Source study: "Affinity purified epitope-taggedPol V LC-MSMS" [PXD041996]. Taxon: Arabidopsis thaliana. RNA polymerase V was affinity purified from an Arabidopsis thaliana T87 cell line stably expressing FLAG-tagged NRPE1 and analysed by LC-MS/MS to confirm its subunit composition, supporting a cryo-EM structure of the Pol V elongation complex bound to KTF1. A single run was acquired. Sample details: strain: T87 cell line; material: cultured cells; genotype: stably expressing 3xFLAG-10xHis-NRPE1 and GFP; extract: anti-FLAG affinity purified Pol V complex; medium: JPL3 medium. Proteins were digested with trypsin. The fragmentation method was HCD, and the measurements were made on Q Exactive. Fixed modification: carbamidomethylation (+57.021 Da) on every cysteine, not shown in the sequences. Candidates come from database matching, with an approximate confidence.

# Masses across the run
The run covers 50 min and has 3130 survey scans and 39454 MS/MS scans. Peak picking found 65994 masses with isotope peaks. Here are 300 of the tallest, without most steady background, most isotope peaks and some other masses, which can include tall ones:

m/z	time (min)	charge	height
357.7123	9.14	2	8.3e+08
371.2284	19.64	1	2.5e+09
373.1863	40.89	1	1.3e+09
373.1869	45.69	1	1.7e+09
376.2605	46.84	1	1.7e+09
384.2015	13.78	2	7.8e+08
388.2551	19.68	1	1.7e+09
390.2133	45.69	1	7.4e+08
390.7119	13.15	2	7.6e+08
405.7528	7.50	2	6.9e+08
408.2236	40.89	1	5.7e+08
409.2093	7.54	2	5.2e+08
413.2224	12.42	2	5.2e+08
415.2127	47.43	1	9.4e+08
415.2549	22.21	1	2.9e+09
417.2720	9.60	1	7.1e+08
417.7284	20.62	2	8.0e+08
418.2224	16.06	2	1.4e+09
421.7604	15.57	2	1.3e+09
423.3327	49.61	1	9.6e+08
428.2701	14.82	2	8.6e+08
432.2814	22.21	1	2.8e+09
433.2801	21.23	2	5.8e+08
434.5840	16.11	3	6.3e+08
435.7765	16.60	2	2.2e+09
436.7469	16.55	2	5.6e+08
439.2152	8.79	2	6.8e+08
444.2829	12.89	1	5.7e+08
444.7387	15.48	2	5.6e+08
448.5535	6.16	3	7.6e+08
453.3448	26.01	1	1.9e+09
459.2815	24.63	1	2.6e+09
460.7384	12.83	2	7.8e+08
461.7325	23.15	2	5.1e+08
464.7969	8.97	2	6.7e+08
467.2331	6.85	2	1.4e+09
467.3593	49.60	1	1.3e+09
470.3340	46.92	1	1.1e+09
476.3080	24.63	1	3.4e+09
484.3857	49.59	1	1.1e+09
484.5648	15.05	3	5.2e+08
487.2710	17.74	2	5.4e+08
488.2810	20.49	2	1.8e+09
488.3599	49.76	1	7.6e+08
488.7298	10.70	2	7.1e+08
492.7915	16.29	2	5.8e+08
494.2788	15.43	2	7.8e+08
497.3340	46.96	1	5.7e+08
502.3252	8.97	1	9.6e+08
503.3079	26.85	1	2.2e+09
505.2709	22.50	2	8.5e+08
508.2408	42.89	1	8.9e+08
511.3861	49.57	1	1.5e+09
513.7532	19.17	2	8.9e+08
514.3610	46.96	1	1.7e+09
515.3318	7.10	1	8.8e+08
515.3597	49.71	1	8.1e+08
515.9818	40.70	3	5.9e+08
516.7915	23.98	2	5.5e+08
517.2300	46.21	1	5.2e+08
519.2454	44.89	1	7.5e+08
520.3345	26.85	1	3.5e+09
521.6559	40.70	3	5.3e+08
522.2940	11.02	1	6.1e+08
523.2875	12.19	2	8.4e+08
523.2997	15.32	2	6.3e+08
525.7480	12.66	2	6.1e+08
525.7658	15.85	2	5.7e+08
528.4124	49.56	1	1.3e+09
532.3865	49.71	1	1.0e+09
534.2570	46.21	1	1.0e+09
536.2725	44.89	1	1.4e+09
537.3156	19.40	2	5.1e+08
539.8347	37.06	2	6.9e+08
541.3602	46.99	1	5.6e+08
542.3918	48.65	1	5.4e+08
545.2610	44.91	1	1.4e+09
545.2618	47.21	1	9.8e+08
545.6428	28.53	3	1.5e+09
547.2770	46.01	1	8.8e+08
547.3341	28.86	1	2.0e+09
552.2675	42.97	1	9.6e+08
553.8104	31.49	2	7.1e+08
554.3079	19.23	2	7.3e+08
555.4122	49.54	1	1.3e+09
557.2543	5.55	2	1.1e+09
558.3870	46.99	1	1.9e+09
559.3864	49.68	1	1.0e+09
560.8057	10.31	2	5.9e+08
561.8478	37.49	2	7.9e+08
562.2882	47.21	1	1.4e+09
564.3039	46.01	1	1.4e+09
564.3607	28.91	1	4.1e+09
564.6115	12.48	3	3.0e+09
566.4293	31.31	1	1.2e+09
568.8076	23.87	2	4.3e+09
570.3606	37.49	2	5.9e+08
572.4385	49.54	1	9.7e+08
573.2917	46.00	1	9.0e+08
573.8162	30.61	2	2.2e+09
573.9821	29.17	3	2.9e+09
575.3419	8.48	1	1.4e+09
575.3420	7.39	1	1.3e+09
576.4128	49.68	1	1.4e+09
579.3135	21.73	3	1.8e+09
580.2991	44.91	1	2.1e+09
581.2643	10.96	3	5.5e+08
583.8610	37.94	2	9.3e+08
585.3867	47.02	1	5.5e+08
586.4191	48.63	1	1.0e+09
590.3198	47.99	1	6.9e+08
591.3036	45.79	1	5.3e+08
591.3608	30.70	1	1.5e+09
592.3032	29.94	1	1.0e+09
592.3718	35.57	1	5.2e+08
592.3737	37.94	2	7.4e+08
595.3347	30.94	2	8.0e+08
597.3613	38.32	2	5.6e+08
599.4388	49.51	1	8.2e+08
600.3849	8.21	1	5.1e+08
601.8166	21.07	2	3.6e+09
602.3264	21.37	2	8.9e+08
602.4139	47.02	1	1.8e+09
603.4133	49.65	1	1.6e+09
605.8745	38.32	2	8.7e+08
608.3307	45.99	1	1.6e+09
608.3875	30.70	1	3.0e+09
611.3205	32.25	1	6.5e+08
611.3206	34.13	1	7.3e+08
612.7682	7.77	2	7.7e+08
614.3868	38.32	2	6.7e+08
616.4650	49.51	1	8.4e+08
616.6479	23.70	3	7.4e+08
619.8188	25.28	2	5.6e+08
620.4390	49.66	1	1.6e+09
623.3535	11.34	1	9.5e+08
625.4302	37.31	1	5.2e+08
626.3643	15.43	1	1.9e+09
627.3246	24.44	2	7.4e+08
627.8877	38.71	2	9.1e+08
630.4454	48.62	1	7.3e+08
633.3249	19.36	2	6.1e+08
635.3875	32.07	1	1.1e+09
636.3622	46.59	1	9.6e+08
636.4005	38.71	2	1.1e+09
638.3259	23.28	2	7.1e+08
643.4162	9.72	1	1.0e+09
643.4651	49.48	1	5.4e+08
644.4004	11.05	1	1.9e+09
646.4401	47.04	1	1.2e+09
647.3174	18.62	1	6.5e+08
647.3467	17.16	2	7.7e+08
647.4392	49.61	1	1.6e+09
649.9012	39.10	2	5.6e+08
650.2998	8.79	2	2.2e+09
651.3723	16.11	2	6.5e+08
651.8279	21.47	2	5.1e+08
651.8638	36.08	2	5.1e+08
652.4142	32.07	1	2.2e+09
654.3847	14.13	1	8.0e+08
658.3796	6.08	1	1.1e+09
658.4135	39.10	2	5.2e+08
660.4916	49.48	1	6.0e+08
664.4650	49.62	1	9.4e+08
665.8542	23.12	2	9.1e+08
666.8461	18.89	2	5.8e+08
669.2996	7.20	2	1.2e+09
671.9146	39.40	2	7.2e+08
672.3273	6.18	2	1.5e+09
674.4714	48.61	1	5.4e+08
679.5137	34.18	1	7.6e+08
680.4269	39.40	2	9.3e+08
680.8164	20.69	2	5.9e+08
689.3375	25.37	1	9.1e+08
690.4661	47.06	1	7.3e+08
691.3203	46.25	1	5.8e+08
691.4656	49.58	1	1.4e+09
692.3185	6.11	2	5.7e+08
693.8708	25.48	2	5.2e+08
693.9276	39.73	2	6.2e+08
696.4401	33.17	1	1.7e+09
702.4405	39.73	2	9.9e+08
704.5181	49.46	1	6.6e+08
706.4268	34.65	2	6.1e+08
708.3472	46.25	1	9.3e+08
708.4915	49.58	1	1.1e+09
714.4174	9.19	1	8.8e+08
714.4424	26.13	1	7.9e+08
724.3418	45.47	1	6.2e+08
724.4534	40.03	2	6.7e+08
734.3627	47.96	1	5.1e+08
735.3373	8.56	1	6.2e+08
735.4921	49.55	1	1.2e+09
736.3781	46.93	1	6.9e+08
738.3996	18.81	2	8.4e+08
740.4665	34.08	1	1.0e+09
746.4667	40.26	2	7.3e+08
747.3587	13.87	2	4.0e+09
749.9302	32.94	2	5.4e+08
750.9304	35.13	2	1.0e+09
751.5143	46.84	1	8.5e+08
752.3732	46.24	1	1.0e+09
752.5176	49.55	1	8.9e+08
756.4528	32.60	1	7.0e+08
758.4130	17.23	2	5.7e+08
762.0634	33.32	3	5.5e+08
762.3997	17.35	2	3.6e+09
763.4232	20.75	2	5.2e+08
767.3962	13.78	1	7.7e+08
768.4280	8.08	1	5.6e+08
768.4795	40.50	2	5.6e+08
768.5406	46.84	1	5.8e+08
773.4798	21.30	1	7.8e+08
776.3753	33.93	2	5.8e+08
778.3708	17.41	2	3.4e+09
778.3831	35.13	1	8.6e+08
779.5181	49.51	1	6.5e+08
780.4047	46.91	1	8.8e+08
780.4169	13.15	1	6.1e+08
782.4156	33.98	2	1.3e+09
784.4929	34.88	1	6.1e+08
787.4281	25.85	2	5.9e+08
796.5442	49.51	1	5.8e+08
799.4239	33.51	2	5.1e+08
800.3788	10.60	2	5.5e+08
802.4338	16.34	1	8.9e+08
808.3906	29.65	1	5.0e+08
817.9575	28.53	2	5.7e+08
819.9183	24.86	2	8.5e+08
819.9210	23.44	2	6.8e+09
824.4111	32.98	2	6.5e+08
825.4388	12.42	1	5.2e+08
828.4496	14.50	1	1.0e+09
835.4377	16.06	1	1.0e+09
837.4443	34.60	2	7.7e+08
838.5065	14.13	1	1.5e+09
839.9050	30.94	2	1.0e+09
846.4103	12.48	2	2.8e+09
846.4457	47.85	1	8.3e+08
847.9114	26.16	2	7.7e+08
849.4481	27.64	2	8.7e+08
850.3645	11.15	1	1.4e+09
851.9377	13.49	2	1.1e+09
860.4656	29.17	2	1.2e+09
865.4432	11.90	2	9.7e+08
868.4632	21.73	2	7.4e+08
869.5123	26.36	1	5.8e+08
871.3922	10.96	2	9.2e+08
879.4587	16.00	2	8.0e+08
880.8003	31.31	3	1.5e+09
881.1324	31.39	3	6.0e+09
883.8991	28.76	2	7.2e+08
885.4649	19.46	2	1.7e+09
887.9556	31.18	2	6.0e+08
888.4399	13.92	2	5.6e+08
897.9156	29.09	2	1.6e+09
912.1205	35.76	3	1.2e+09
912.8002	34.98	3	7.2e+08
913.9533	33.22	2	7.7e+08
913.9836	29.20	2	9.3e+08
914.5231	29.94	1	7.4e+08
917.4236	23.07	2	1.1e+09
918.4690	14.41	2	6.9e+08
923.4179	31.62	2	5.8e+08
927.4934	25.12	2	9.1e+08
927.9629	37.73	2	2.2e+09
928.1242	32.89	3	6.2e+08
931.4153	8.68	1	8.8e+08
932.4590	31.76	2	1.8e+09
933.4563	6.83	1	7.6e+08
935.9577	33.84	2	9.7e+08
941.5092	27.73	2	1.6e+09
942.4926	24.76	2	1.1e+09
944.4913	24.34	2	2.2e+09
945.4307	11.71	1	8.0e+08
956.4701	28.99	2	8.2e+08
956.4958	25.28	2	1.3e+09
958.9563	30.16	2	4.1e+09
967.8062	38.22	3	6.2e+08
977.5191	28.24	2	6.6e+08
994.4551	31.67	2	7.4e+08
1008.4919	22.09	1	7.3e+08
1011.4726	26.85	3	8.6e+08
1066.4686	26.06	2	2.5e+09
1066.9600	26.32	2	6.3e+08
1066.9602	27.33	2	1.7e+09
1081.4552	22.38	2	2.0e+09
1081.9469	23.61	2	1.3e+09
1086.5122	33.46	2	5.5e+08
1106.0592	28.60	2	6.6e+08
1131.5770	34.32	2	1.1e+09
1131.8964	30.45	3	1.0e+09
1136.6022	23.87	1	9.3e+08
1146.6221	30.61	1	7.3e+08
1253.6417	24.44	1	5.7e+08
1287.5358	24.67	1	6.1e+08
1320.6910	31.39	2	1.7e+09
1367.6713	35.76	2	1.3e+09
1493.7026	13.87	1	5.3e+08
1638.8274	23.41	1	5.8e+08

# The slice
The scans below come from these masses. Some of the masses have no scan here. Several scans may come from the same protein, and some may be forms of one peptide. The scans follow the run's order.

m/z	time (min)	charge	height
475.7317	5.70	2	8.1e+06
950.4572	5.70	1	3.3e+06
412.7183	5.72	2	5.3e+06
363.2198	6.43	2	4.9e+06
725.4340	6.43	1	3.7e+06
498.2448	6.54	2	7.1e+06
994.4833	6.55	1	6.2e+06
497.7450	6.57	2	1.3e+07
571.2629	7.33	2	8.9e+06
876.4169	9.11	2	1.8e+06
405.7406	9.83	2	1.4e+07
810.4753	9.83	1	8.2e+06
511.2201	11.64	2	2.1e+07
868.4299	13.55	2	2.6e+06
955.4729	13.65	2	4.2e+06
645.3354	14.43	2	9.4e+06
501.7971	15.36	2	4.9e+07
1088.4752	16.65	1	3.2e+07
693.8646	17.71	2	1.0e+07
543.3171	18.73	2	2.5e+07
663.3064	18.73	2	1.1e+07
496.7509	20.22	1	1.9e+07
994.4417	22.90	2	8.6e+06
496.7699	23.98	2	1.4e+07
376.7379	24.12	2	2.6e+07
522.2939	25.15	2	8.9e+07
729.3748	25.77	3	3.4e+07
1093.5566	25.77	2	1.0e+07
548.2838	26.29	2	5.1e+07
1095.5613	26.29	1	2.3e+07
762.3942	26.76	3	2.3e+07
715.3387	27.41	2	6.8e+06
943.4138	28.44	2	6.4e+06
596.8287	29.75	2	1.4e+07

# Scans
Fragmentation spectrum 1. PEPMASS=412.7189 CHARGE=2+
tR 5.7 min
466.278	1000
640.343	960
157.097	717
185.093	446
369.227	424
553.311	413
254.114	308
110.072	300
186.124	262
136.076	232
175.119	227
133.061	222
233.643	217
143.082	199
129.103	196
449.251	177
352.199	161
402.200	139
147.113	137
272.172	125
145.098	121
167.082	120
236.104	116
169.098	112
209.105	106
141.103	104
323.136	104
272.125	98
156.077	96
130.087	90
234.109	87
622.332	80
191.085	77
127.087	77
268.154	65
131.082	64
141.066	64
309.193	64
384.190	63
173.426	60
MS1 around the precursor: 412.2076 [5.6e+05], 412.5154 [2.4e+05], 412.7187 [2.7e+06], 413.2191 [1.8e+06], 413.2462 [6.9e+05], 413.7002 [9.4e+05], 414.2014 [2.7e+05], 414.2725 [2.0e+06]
Proposed sequence: SPSSPPPR
Chance of being right: 99%
Peak labels: 157.097 a(2) | 167.082 b(2)-H2O | 175.119 y(1) | 185.093 b(2) | 233.643 y(4)++ | 254.114 b(3)-H2O | 268.154 y(5)-H2O++ | 272.125 b(3) | 272.172 y(2) | 352.199 y(3)-NH3 | 369.227 y(3) | 449.251 y(4)-NH3 | 466.278 y(4) | 553.311 y(5) | 622.332 y(6)-H2O | 640.343 y(6)

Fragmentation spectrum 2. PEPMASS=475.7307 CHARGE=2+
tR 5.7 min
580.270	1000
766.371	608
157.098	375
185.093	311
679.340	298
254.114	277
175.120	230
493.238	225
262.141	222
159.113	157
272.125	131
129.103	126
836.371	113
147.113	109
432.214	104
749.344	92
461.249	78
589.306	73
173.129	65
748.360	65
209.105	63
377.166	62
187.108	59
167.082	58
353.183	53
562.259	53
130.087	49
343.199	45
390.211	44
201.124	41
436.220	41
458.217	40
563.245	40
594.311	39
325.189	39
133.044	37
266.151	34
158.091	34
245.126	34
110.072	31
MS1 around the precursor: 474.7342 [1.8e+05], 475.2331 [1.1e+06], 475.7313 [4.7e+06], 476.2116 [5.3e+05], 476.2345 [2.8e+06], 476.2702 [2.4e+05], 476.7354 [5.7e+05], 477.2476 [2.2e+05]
Proposed sequence: SPSVSGSSSR
Chance of being right: 99%
Peak labels: 157.098 a(2) | 158.091 y(1)-NH3 | 159.113 int. SV-CO | 167.082 b(2)-H2O | 175.120 y(1) | 185.093 b(2) | 187.108 int. SV | 245.126 y(2)-NH3 | 254.114 b(3)-H2O | 272.125 b(3) | 353.183 b(4)-H2O | 432.214 y(9)++ | 436.220 y(4) | 493.238 y(5) | 562.259 y(6)-H2O | 563.245 y(6)-NH3 | 580.270 y(6) | 679.340 y(7) | 748.360 y(8)-H2O | 749.344 y(8)-NH3 | 766.371 y(8)

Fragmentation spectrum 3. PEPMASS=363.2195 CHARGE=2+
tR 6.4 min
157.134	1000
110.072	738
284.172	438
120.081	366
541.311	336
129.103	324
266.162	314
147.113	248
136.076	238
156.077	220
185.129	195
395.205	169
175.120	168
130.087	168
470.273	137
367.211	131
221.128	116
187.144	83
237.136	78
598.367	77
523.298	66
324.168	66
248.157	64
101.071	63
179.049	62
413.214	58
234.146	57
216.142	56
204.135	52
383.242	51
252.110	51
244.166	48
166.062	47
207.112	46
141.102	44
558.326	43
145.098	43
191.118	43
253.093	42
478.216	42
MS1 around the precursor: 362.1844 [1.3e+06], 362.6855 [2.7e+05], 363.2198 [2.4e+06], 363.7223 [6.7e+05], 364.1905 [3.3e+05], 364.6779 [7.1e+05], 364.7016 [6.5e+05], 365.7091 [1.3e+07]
Proposed sequence: ALASVHK
Chance of being right: 95%
Peak labels: 110.072 H immonium | 129.103 y(1)-H2O | 130.087 y(1)-NH3 | 147.113 y(1) | 157.134 a(2) | 185.129 b(2) | 237.136 int. VH | 266.162 y(2)-H2O | 284.172 y(2) | 324.168 int. SVH | 383.242 y(3) | 395.205 int. ASVH | 470.273 y(4) | 523.298 y(5)-H2O | 541.311 y(5)

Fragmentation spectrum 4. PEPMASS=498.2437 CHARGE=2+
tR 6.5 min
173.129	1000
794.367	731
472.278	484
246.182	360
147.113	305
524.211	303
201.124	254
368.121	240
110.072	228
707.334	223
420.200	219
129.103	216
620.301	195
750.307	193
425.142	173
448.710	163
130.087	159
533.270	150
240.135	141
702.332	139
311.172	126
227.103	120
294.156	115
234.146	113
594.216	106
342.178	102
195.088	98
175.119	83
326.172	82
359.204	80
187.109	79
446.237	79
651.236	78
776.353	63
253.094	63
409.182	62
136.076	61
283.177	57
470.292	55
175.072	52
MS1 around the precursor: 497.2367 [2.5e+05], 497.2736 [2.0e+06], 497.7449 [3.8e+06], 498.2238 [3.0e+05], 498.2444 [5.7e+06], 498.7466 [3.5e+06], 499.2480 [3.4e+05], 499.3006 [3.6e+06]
Proposed sequence: SLSSSSSPSR picked at isotope +1
Chance of being right: 90%
Peak labels: 173.129 a(2) | 175.119 y(1) | 201.124 b(2) | 342.178 y(3)-NH3 | 359.204 y(3) | 446.237 y(4) | 533.270 y(5) | 620.301 y(6) | 707.334 y(7) | 776.353 y(8)-H2O | 794.367 y(8)

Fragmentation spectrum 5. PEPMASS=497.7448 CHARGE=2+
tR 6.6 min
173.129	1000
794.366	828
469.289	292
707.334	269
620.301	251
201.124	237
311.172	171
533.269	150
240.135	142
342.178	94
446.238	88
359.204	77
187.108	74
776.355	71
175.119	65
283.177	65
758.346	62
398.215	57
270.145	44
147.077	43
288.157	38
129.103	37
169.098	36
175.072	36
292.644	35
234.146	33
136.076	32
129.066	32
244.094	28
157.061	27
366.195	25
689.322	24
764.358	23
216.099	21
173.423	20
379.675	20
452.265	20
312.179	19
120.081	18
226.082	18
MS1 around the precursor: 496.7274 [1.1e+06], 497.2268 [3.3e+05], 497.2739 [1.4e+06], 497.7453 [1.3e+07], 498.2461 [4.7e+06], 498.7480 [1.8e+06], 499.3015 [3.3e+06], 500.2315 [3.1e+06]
Proposed sequence: SLSSSSSPSR
Chance of being right: 99%
Peak labels: 147.077 int. SS-CO | 157.061 int. SS-H2O | 173.129 a(2) | 175.072 int. SS | 175.119 y(1) | 201.124 b(2) | 270.145 b(3)-H2O | 288.157 b(3) | 342.178 y(3)-NH3 | 359.204 y(3) | 446.238 y(4) | 533.269 y(5) | 620.301 y(6) | 689.322 y(7)-H2O | 707.334 y(7) | 776.355 y(8)-H2O | 794.366 y(8)

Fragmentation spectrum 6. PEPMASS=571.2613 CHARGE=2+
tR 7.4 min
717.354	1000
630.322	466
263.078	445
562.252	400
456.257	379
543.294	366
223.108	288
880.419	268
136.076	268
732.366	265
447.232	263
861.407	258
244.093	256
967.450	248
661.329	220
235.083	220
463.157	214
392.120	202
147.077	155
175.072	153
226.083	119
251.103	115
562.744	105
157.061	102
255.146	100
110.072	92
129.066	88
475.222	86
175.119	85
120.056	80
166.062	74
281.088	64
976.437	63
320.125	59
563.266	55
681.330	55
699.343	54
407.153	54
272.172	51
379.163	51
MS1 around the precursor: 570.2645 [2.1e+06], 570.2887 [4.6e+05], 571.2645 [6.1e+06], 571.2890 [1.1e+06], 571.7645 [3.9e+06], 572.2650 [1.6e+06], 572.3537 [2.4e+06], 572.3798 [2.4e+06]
Proposed sequence: SSSYSSSPSPR
Chance of being right: 99%
Peak labels: 136.076 Y immonium | 147.077 a(2) | 157.061 b(2)-H2O | 175.072 b(2) | 175.119 y(1) | 223.108 int. SY-CO | 244.093 b(3)-H2O | 251.103 int. SY | 255.146 y(2)-NH3 | 272.172 y(2) | 407.153 b(4)-H2O | 456.257 y(4) | 475.222 y(9)-H2O++ | 543.294 y(5) | 562.252 parent-H2O++ | 562.744 parent-NH3++ | 630.322 y(6) | 699.343 y(7)-H2O | 717.354 y(7) | 880.419 y(8) | 967.450 y(9)

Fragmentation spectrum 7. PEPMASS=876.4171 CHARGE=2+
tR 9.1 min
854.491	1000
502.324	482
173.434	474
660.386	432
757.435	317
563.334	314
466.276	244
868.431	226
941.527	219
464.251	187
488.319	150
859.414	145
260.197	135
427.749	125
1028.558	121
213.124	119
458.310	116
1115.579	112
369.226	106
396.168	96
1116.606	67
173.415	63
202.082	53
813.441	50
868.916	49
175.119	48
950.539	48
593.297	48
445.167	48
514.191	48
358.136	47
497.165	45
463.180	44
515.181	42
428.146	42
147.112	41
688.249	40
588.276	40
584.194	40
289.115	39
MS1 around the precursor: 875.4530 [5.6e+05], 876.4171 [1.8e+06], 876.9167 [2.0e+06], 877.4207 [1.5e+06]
Proposed sequence: SSSNSSSSSSPPPPPPPR
Chance of being right: 99%
Peak labels: 175.119 y(1) | 202.082 int. SN | 289.115 int. SSN | 358.136 b(4)-H2O | 369.226 y(3) | 445.167 b(5)-H2O | 463.180 b(5) | 466.276 y(4) | 563.334 y(5) | 593.297 y(12)-NH3++ | 660.386 y(6) | 757.435 y(7) | 854.491 y(8) | 941.527 y(9) | 1028.558 y(10) | 1115.579 y(11)

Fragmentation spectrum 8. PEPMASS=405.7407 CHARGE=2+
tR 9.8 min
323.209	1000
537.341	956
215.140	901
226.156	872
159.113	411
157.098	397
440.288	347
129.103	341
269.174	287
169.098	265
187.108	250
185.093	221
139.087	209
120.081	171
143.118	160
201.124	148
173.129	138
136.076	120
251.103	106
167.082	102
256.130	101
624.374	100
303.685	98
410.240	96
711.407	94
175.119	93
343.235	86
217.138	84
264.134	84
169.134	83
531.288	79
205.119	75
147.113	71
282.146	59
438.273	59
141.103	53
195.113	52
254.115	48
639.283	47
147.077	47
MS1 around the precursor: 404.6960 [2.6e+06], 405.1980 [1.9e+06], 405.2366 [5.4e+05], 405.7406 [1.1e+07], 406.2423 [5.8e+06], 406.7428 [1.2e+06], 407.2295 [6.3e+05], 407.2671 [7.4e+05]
Proposed sequence: VSSPPKPV
Chance of being right: 99%
Peak labels: 157.098 int. SP-CO | 159.113 a(2) | 167.082 int. SP-H2O | 169.098 b(2)-H2O | 185.093 int. SP | 187.108 b(2) | 195.113 int. PP | 215.140 y(2) | 226.156 int. PK | 256.130 b(3)-H2O | 264.134 int. SPP-H2O | 269.174 y(5)++ | 282.146 int. SPP | 303.685 y(6)-H2O++ | 323.209 int. PPK | 343.235 y(3) | 410.240 int. SPPK | 440.288 y(4) | 537.341 y(5) | 624.374 y(6) | 711.407 y(7)

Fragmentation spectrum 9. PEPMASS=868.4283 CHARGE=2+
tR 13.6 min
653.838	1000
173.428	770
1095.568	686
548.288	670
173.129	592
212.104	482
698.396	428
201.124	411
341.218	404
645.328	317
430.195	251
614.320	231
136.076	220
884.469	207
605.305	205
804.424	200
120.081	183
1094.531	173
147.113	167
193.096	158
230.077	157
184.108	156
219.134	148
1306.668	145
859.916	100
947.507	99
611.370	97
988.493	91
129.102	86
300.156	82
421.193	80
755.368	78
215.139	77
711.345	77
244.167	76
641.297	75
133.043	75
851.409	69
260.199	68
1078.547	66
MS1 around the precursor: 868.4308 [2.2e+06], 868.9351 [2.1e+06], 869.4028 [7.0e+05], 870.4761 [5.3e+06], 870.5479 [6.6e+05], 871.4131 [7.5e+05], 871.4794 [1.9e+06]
Proposed sequence: SLNDPNPNWSNRPPK
Chance of being right: 99%
Peak labels: 129.102 y(1)-H2O | 147.113 y(1) | 173.129 a(2) | 184.108 int. PN-CO | 201.124 b(2) | 212.104 int. PN | 230.077 int. ND | 244.167 y(2) | 341.218 y(3) | 430.195 b(4) | 548.288 y(9)++ | 605.305 y(10)++ | 611.370 y(5) | 641.297 b(6) | 645.328 y(11)-NH3++ | 653.838 y(11)++ | 698.396 y(6) | 711.345 y(12)++ | 859.916 parent-NH3++ | 884.469 y(7) | 1078.547 y(9)-NH3 | 1095.568 y(9) | 1306.668 y(11)

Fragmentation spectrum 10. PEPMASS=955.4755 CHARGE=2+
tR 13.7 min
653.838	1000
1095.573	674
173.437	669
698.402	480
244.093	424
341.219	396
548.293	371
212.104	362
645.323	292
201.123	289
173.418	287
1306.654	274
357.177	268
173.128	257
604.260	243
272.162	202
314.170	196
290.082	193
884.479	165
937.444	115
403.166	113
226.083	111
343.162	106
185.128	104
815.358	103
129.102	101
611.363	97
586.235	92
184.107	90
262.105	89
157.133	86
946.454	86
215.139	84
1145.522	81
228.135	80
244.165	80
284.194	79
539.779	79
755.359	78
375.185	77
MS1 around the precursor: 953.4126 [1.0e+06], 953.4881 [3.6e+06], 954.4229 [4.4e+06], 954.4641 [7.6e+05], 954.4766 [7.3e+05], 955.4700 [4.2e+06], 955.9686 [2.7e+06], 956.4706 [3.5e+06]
Relative to scan 9, this peptide measures about 174.09 Da heavier. The peaks in common include that scan's y(3), y(5), y(6), y(7), y(9), y(9)++, y(11) and y(11)++.
Proposed sequence: SSSLNDPNPNWSNRPPK
Chance of being right: 90%
Peak labels: 129.102 y(1)-H2O | 173.128 int. SL-CO | 184.107 int. PN-CO | 201.123 int. SL | 212.104 int. PN | 228.135 int. LN | 244.093 b(3)-H2O | 244.165 y(2) | 262.105 b(3) | 341.219 y(3) | 343.162 int. LND | 357.177 b(4)-H2O | 375.185 b(4) | 539.779 y(9)-NH3++ | 548.293 y(9)++ | 604.260 b(6) | 611.363 y(5) | 645.323 y(11)-NH3++ | 653.838 y(11)++ | 698.402 y(6) | 755.359 int. PNWSNR | 815.358 b(8) | 884.479 y(7) | 946.454 parent-H2O++ | 1095.573 y(9) | 1306.654 y(11)

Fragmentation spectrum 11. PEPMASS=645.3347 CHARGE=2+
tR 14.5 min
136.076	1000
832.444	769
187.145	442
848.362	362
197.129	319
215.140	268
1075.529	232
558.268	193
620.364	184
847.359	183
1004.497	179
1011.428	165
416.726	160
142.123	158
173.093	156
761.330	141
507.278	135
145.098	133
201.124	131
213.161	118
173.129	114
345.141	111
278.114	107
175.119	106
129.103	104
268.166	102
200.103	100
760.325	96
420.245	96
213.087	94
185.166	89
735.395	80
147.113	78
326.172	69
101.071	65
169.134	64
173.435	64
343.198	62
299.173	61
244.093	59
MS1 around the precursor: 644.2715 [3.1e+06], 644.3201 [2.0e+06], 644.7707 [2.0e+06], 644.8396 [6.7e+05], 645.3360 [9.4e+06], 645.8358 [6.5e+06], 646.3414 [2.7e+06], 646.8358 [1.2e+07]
Proposed sequence: ITAGDPDLSTTAK
Chance of being right: 99%
Peak labels: 129.103 y(1)-H2O | 145.098 int. TA-CO | 147.113 y(1) | 173.093 int. TA | 187.145 a(2) | 197.129 b(2)-H2O | 201.124 y(2)-NH3 | 213.087 int. DP | 215.140 b(2) | 244.093 int. AGD | 268.166 b(3)-H2O | 326.172 int. PDL | 343.198 b(4) | 345.141 int. TAGD | 416.726 y(8)++ | 420.245 y(4) | 507.278 y(5) | 620.364 y(6) | 735.395 y(7) | 832.444 y(8) | 1004.497 y(10) | 1075.529 y(11)

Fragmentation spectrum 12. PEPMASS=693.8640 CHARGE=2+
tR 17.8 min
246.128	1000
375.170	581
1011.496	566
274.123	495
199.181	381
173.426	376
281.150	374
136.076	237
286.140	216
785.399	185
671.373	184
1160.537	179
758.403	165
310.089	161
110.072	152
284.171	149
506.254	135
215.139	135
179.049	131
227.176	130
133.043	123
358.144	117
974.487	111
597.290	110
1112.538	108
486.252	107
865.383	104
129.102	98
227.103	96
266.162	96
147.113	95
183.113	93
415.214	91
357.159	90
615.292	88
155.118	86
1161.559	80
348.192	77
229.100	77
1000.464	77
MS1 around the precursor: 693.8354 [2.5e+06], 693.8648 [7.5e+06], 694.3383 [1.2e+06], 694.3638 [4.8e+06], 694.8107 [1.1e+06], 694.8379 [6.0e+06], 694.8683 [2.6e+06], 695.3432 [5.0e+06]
Proposed sequence: ILGESESPEQGLK
Chance of being right: 90%
Peak labels: 129.102 y(1)-H2O | 147.113 y(1) | 199.181 a(2) | 227.176 b(2) | 671.373 y(6) | 758.403 y(7) | 974.487 y(9) | 1160.537 y(11)

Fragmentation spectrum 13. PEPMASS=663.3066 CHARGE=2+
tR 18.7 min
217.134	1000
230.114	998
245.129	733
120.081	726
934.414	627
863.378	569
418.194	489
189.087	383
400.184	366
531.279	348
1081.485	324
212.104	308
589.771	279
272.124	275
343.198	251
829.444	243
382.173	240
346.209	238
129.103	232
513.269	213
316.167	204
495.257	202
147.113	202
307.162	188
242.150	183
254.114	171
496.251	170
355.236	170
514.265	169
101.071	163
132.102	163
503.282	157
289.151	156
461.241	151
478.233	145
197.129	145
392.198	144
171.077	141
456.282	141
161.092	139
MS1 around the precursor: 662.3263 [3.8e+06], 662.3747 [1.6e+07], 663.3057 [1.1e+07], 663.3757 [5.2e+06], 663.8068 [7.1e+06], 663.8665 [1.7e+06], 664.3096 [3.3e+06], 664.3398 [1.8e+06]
Proposed sequence: FPFAGSEEDAQK
Chance of being right: 99%
Peak labels: 101.071 Q immonium | 120.081 F immonium | 129.103 y(1)-H2O | 147.113 y(1) | 217.134 a(2) | 245.129 b(2) | 316.167 int. PFA | 346.209 y(3) | 392.198 b(3) | 461.241 y(4) | 589.771 y(11)++ | 863.378 y(8) | 934.414 y(9) | 1081.485 y(10)

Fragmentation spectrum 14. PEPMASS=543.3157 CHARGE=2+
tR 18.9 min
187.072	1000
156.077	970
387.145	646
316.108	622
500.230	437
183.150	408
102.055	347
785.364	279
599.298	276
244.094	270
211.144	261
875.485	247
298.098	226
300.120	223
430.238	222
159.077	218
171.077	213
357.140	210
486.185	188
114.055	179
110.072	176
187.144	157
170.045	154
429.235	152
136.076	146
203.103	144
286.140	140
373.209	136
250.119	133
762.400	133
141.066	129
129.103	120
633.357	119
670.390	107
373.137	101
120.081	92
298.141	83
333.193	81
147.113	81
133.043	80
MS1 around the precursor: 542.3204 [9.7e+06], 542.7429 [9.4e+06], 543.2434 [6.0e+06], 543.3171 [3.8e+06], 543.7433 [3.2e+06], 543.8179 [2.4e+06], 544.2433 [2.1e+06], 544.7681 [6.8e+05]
Proposed sequence: PLLESGTLGAK
Chance of being right: 85%
Peak labels: 102.055 E immonium | 129.103 y(1)-H2O | 147.113 y(1) | 183.150 a(2) | 211.144 b(2) | 633.357 y(7) | 762.400 y(8) | 875.485 y(9)

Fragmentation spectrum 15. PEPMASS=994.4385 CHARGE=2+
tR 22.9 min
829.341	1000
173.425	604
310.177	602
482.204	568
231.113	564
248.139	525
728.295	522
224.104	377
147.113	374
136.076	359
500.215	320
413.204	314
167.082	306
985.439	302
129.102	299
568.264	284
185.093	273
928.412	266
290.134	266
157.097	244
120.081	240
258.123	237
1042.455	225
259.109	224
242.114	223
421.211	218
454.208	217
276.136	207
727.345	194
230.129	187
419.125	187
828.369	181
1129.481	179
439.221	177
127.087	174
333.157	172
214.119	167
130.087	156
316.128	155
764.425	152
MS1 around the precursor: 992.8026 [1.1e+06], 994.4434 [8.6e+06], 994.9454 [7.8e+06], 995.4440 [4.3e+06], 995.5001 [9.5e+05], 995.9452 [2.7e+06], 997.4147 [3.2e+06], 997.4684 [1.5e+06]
Proposed sequence: QFGPSLDNSNVTCEEYK
Chance of being right: 99%
Peak labels: 120.081 F immonium | 129.102 y(1)-H2O | 130.087 y(1)-NH3 | 136.076 Y immonium | 147.113 y(1) | 157.097 int. PS-CO | 167.082 int. PS-H2O | 185.093 int. PS | 214.119 int. NV | 224.104 int. GPS-H2O | 242.114 int. GPS | 248.139 a(2) | 258.123 b(2)-H2O | 259.109 b(2)-NH3 | 276.136 b(2) | 310.177 y(2) | 316.128 b(3)-NH3 | 333.157 b(3) | 413.204 int. PSLD | 419.125 int. CEE | 421.211 y(3)-H2O | 439.221 y(3) | 500.215 b(5)-NH3 | 568.264 y(4) | 727.345 b(7)-H2O | 728.295 y(5) | 828.369 y(14)++ | 829.341 y(6) | 928.412 y(7) | 985.439 parent-H2O++ | 1042.455 y(8) | 1129.481 y(9)

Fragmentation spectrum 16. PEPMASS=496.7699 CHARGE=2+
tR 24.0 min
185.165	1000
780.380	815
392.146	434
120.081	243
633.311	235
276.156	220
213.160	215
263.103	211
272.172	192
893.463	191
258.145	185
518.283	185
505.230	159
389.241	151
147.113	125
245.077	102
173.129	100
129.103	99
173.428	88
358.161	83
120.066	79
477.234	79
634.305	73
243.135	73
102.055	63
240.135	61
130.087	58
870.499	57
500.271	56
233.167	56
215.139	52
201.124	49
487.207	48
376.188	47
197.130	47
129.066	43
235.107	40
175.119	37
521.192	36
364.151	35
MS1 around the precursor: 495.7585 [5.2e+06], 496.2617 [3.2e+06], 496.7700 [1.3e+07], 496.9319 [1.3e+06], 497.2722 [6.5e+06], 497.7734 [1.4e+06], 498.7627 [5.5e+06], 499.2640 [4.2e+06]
Proposed sequence: VLFDEIEK
Chance of being right: 99%
Peak labels: 102.055 E immonium | 120.081 F immonium | 129.103 y(1)-H2O | 130.087 y(1)-NH3 | 147.113 y(1) | 185.165 a(2) | 213.160 b(2) | 215.139 int. EI-CO | 235.107 int. FD-CO | 243.135 int. EI | 245.077 int. DE | 258.145 y(2)-H2O | 263.103 int. FD | 276.156 y(2) | 358.161 int. DEI | 376.188 int. LFD | 389.241 y(3) | 392.146 int. FDE | 487.207 int. DEIE | 500.271 y(4)-H2O | 505.230 int. LFDE | 518.283 y(4) | 633.311 y(5) | 780.380 y(6) | 893.463 y(7)

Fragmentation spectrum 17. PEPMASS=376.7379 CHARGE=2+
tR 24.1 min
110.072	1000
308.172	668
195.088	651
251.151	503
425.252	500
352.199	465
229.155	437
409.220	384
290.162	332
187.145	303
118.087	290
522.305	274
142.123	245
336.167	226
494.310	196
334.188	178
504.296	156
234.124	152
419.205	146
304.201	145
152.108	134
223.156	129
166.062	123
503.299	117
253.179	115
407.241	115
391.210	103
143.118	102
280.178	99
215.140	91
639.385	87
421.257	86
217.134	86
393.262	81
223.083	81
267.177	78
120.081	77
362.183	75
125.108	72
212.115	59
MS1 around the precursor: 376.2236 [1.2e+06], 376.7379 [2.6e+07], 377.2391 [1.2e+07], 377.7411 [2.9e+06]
Proposed sequence: ALSLHVL
Chance of being right: 30%
Competing matches: ALSLHVI [30%]
Peak labels, taking the likeliest candidate: 110.072 H immonium | 494.310 a(5) | 504.296 b(5)-H2O | 522.305 b(5)

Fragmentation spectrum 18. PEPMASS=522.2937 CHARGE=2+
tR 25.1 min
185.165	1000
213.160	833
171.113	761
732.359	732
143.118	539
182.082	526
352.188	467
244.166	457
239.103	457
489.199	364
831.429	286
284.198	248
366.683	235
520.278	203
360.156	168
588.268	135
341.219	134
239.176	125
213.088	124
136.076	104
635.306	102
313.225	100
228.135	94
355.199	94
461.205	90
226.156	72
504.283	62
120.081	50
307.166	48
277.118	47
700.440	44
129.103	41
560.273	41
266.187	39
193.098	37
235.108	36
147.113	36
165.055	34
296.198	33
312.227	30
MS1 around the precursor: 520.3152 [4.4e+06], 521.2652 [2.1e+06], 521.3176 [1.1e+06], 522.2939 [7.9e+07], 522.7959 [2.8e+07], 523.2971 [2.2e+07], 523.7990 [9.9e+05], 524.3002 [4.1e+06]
Proposed sequence: VIVPDFEPK
Chance of being right: 99%
Peak labels: 120.081 F immonium | 129.103 y(1)-H2O | 147.113 y(1) | 185.165 a(2) | 213.088 int. PD | 213.160 b(2) | 226.156 y(2)-H2O | 244.166 y(2) | 277.118 int. FE | 312.227 b(3) | 355.199 y(3)-H2O | 360.156 int. PDF | 366.683 y(6)++ | 489.199 int. PDFE | 520.278 y(4) | 635.306 y(5) | 732.359 y(6) | 831.429 y(7)

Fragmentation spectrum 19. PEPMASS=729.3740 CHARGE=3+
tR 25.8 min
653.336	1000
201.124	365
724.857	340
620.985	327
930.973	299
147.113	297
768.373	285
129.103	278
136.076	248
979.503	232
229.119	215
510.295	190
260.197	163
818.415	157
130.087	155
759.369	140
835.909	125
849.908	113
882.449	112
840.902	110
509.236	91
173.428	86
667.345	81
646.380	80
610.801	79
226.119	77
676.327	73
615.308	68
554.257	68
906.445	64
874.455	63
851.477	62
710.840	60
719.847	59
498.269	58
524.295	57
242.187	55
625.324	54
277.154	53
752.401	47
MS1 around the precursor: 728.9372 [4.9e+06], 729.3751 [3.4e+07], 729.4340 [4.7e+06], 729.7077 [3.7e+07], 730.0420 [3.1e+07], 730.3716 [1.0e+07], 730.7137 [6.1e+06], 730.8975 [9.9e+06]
Proposed sequence: VEPPQGEPTRDEIIDSYIK
Chance of being right: 99%
Peak labels: 129.103 y(1)-H2O | 130.087 y(1)-NH3 | 136.076 Y immonium | 147.113 y(1) | 201.124 a(2) | 226.119 int. PQ | 229.119 b(2) | 242.187 y(2)-H2O | 260.197 y(2) | 277.154 int. YI | 509.236 int. PPQGE | 510.295 y(4) | 620.985 y(16)+++ | 625.324 y(5) | 653.336 y(17)+++ | 724.857 b(13)++ | 818.415 y(14)++ | 882.449 y(15)++ | 930.973 y(16)++ | 979.503 y(17)++

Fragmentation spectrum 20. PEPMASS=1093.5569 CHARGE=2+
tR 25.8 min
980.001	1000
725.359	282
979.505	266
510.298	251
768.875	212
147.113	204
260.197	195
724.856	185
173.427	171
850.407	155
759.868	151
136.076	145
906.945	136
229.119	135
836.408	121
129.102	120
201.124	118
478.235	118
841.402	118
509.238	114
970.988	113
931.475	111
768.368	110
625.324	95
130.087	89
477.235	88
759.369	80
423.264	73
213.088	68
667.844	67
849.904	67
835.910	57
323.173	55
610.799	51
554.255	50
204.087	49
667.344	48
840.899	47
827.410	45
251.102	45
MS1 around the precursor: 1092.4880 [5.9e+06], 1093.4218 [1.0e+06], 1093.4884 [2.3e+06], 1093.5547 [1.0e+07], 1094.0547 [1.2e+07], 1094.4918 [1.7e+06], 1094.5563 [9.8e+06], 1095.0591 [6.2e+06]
Same neutral mass as scan 19, in a different charge state and at about the same time. Recurring here: that scan's b(2), b(13)++, y(1), y(2), y(4), y(5) and y(17)++.
Proposed sequence: VEPPQGEPTRDEIIDSYIK
Chance of being right: 90%
Peak labels: 129.102 y(1)-H2O | 130.087 y(1)-NH3 | 136.076 Y immonium | 147.113 y(1) | 201.124 a(2) | 229.119 b(2) | 260.197 y(2) | 323.173 int. PPQ | 423.264 y(3) | 509.238 int. PPQGE | 510.298 y(4) | 625.324 y(5) | 667.844 y(11)-H2O++ | 724.856 b(13)++ | 725.359 b(13)++ 13C | 970.988 y(17)-NH3++ | 979.505 y(17)++

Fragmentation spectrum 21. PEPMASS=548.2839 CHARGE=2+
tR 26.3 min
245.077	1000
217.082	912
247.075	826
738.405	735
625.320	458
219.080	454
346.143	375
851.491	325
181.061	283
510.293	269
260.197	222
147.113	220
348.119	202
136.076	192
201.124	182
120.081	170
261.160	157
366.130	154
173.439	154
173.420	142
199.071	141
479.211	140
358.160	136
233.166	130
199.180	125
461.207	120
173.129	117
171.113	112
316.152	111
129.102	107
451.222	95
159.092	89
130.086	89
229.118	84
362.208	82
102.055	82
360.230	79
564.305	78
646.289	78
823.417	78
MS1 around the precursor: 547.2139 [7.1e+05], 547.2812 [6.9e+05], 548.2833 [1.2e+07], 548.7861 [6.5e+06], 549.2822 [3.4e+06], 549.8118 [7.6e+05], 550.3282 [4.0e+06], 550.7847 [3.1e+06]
Against scan 20, this peptide measures about 1090.55 Da lighter. The peaks in common include scan 20's y(1), y(2), y(4) and y(5).
Proposed sequence: DEIIDSYIK
Chance of being right: 99%
Peak labels: 102.055 E immonium | 129.102 y(1)-H2O | 130.086 y(1)-NH3 | 136.076 Y immonium | 147.113 y(1) | 201.124 int. ID-CO | 217.082 a(2) | 229.118 int. ID | 245.077 b(2) | 260.197 y(2) | 316.152 int. IDS | 348.119 int. DSY-H2O | 358.160 b(3) | 366.130 int. DSY | 479.211 int. IDSY | 510.293 y(4) | 625.320 y(5) | 738.405 y(6) | 851.491 y(7)

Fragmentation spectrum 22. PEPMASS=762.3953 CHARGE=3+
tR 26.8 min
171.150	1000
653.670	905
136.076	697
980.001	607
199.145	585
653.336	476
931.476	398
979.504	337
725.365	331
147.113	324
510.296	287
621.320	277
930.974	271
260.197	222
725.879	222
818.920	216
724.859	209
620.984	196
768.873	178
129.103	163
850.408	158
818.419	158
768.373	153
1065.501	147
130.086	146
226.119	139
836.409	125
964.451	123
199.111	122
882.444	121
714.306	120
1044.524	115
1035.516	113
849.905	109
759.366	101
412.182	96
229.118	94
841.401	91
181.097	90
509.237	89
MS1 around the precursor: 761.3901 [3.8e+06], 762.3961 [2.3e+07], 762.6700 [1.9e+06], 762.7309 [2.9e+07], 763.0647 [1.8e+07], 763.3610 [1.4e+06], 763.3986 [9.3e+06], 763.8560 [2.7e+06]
Relative to scan 19, this peptide measures about 99.06 Da heavier. The peaks in common include that scan's y(1), y(2), y(4), y(14)++, y(15)++, y(16)++ and y(17)++.
Proposed sequence: VVEPPQGEPTRDEIIDSYIK
Chance of being right: 99%
Peak labels: 129.103 y(1)-H2O | 130.086 y(1)-NH3 | 136.076 Y immonium | 147.113 y(1) | 171.150 a(2) | 181.097 int. PT-H2O | 199.111 int. PT | 199.145 b(2) | 226.119 int. PQ | 229.118 int. VE | 260.197 y(2) | 412.182 int. PQGE | 509.237 int. PPQGE | 510.296 y(4) | 653.336 b(12)++ | 818.419 y(14)++ | 818.920 y(14)++ 13C | 836.409 b(8) | 882.444 y(15)++ | 930.974 y(16)++ | 931.476 y(16)++ 13C | 979.504 y(17)++ | 980.001 y(17)++ 13C | 1035.516 y(18)-NH3++

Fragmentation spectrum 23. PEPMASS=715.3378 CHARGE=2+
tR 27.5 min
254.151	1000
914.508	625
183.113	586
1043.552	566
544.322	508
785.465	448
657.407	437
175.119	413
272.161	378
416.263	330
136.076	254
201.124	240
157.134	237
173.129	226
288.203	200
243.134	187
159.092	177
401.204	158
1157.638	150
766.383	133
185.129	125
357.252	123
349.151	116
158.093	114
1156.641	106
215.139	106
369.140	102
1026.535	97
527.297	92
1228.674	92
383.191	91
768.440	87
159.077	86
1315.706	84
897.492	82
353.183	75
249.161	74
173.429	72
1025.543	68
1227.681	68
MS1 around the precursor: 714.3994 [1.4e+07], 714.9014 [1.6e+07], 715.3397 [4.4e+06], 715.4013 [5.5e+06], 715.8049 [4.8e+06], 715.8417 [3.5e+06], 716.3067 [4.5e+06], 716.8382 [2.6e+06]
Proposed sequence: NAYLSDPVEYMK
Chance of being right: 35%
Peak labels: 136.076 Y immonium | 158.093 a(2) | 349.151 b(3) | 766.383 y(6)

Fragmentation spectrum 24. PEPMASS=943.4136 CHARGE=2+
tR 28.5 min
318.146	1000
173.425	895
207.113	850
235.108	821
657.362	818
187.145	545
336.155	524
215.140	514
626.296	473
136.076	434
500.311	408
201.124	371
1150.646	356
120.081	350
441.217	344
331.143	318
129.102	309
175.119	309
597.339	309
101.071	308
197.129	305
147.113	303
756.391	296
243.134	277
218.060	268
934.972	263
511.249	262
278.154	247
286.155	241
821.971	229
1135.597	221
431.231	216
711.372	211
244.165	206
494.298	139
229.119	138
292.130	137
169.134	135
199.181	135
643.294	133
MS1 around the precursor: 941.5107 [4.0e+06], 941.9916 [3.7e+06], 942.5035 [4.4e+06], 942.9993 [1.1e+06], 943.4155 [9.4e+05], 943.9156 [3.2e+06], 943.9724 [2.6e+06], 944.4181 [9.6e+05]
Proposed sequence: SFTLEEDTSSYGQYMK
Chance of being right: 90%
Peak labels: 101.071 Q immonium | 120.081 F immonium | 129.102 y(1)-H2O | 136.076 Y immonium | 147.113 y(1) | 207.113 a(2) | 235.108 b(2) | 278.154 y(2) | 318.146 b(3)-H2O | 336.155 b(3) | 431.231 b(4)-H2O | 441.217 y(3) | 626.296 y(5)

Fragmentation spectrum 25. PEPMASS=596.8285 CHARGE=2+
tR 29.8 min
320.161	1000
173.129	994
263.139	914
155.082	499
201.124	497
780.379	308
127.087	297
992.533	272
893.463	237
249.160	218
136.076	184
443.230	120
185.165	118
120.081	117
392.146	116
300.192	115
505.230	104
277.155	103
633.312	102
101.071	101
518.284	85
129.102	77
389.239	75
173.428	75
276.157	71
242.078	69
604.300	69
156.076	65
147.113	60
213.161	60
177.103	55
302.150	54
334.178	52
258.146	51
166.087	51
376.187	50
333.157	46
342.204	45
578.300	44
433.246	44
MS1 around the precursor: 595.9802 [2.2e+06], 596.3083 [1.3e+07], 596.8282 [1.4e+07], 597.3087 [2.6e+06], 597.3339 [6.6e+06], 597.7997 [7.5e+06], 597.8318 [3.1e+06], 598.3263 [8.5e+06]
Relative to scan 16, this peptide measures about 200.12 Da heavier. Shared peaks include scan 16's y(1), y(2), y(3), y(4), y(5), y(6) and y(7).
Proposed sequence: TVVLFDEIEK
Chance of being right: 99%
Peak labels: 120.081 F immonium | 129.102 y(1)-H2O | 147.113 y(1) | 173.129 a(2) | 201.124 b(2) | 258.146 y(2)-H2O | 276.157 y(2) | 300.192 b(3) | 376.187 int. LFD | 389.239 y(3) | 392.146 int. FDE | 505.230 int. LFDE | 518.284 y(4) | 633.312 y(5) | 780.379 y(6) | 893.463 y(7) | 992.533 y(8)

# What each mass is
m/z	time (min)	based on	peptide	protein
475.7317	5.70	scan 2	SPSVSGSSSR	SR45
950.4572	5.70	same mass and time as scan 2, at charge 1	SPSVSGSSSR	SR45
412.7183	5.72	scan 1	SPSSPPPR	SR45
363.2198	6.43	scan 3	ALASVHK	UBA2
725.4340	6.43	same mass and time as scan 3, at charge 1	ALASVHK	UBA2
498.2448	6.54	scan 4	SLSSSSSPSR picked at isotope +1	SR45
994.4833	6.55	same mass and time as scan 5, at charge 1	SLSSSSSPSR	SR45
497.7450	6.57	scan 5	SLSSSSSPSR	SR45
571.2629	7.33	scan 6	SSSYSSSPSPR	SR45
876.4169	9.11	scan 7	SSSNSSSSSSPPPPPPPR	SR45
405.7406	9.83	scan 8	VSSPPKPV	SR45
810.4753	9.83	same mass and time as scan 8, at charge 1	VSSPPKPV	SR45
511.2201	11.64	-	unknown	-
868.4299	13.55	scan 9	SLNDPNPNWSNRPPK	MORF8
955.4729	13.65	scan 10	SSSLNDPNPNWSNRPPK	MORF8
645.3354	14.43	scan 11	ITAGDPDLSTTAK	TRPA1
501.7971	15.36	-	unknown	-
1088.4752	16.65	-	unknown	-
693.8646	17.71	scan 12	ILGESESPEQGLK	TRPA1
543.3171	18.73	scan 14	PLLESGTLGAK	UBA2
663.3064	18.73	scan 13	FPFAGSEEDAQK	UBA2
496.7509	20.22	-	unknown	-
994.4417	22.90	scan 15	QFGPSLDNSNVTCEEYK	ASA1
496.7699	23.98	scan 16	VLFDEIEK	CLPC1 (or a close relative)
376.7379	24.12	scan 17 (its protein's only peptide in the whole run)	ALSLHVL (only a guess)	DTX35, if the peptide is right (rests on one peptide)
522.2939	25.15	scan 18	VIVPDFEPK	UBA2
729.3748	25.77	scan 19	VEPPQGEPTRDEIIDSYIK	MORF8
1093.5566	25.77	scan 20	VEPPQGEPTRDEIIDSYIK	MORF8
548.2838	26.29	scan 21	DEIIDSYIK	MORF8
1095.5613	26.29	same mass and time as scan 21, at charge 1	DEIIDSYIK	MORF8
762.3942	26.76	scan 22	VVEPPQGEPTRDEIIDSYIK	MORF8
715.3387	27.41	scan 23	NAYLSDPVEYMK (only a guess)	UBA2, if the peptide is right
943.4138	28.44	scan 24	SFTLEEDTSSYGQYMK	UBA2
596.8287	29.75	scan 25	TVVLFDEIEK	CLPC1 (or a close relative)

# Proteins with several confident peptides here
- Scans 1, 2, 4, 5, 6, 7 and 8: 6 peptides of Serine/arginine-rich splicing factor SR45 (SR45, Q9SEE9). These scans cover residues 10-19, 43-52, 181-188, 278-285, 364-374 and 395-412 of its 414 residues.
- Scans 3, 13, 14, 18 and 24: 5 peptides of Ubiquitin-activating enzyme E1 2 (UBA2, P92974). These scans cover residues 148-154, 296-311, 370-381, 615-625 and 819-827 of its 1077 residues. Scan 23 may belong here too.
- Scans 9, 10, 19, 20, 21 and 22: 5 peptides of Multiple organellar RNA editing factor 8, chloroplastic/mitochondrial (MORF8, Q9LKA5). These scans cover residues 71-87 and 103-122 of its 395 residues.
- Scans 11 and 12: 2 peptides of Tryptophan synthase alpha chain (TRPA1, O22765). These scans cover residues 32-44 and 248-260 of its 275 residues.
- Scans 16 and 25: 2 peptides of Chaperone protein ClpC1, chloroplastic (CLPC1, Q9FI56). These scans cover residues 712-721 of its 929 residues. Each could also come from a close relative.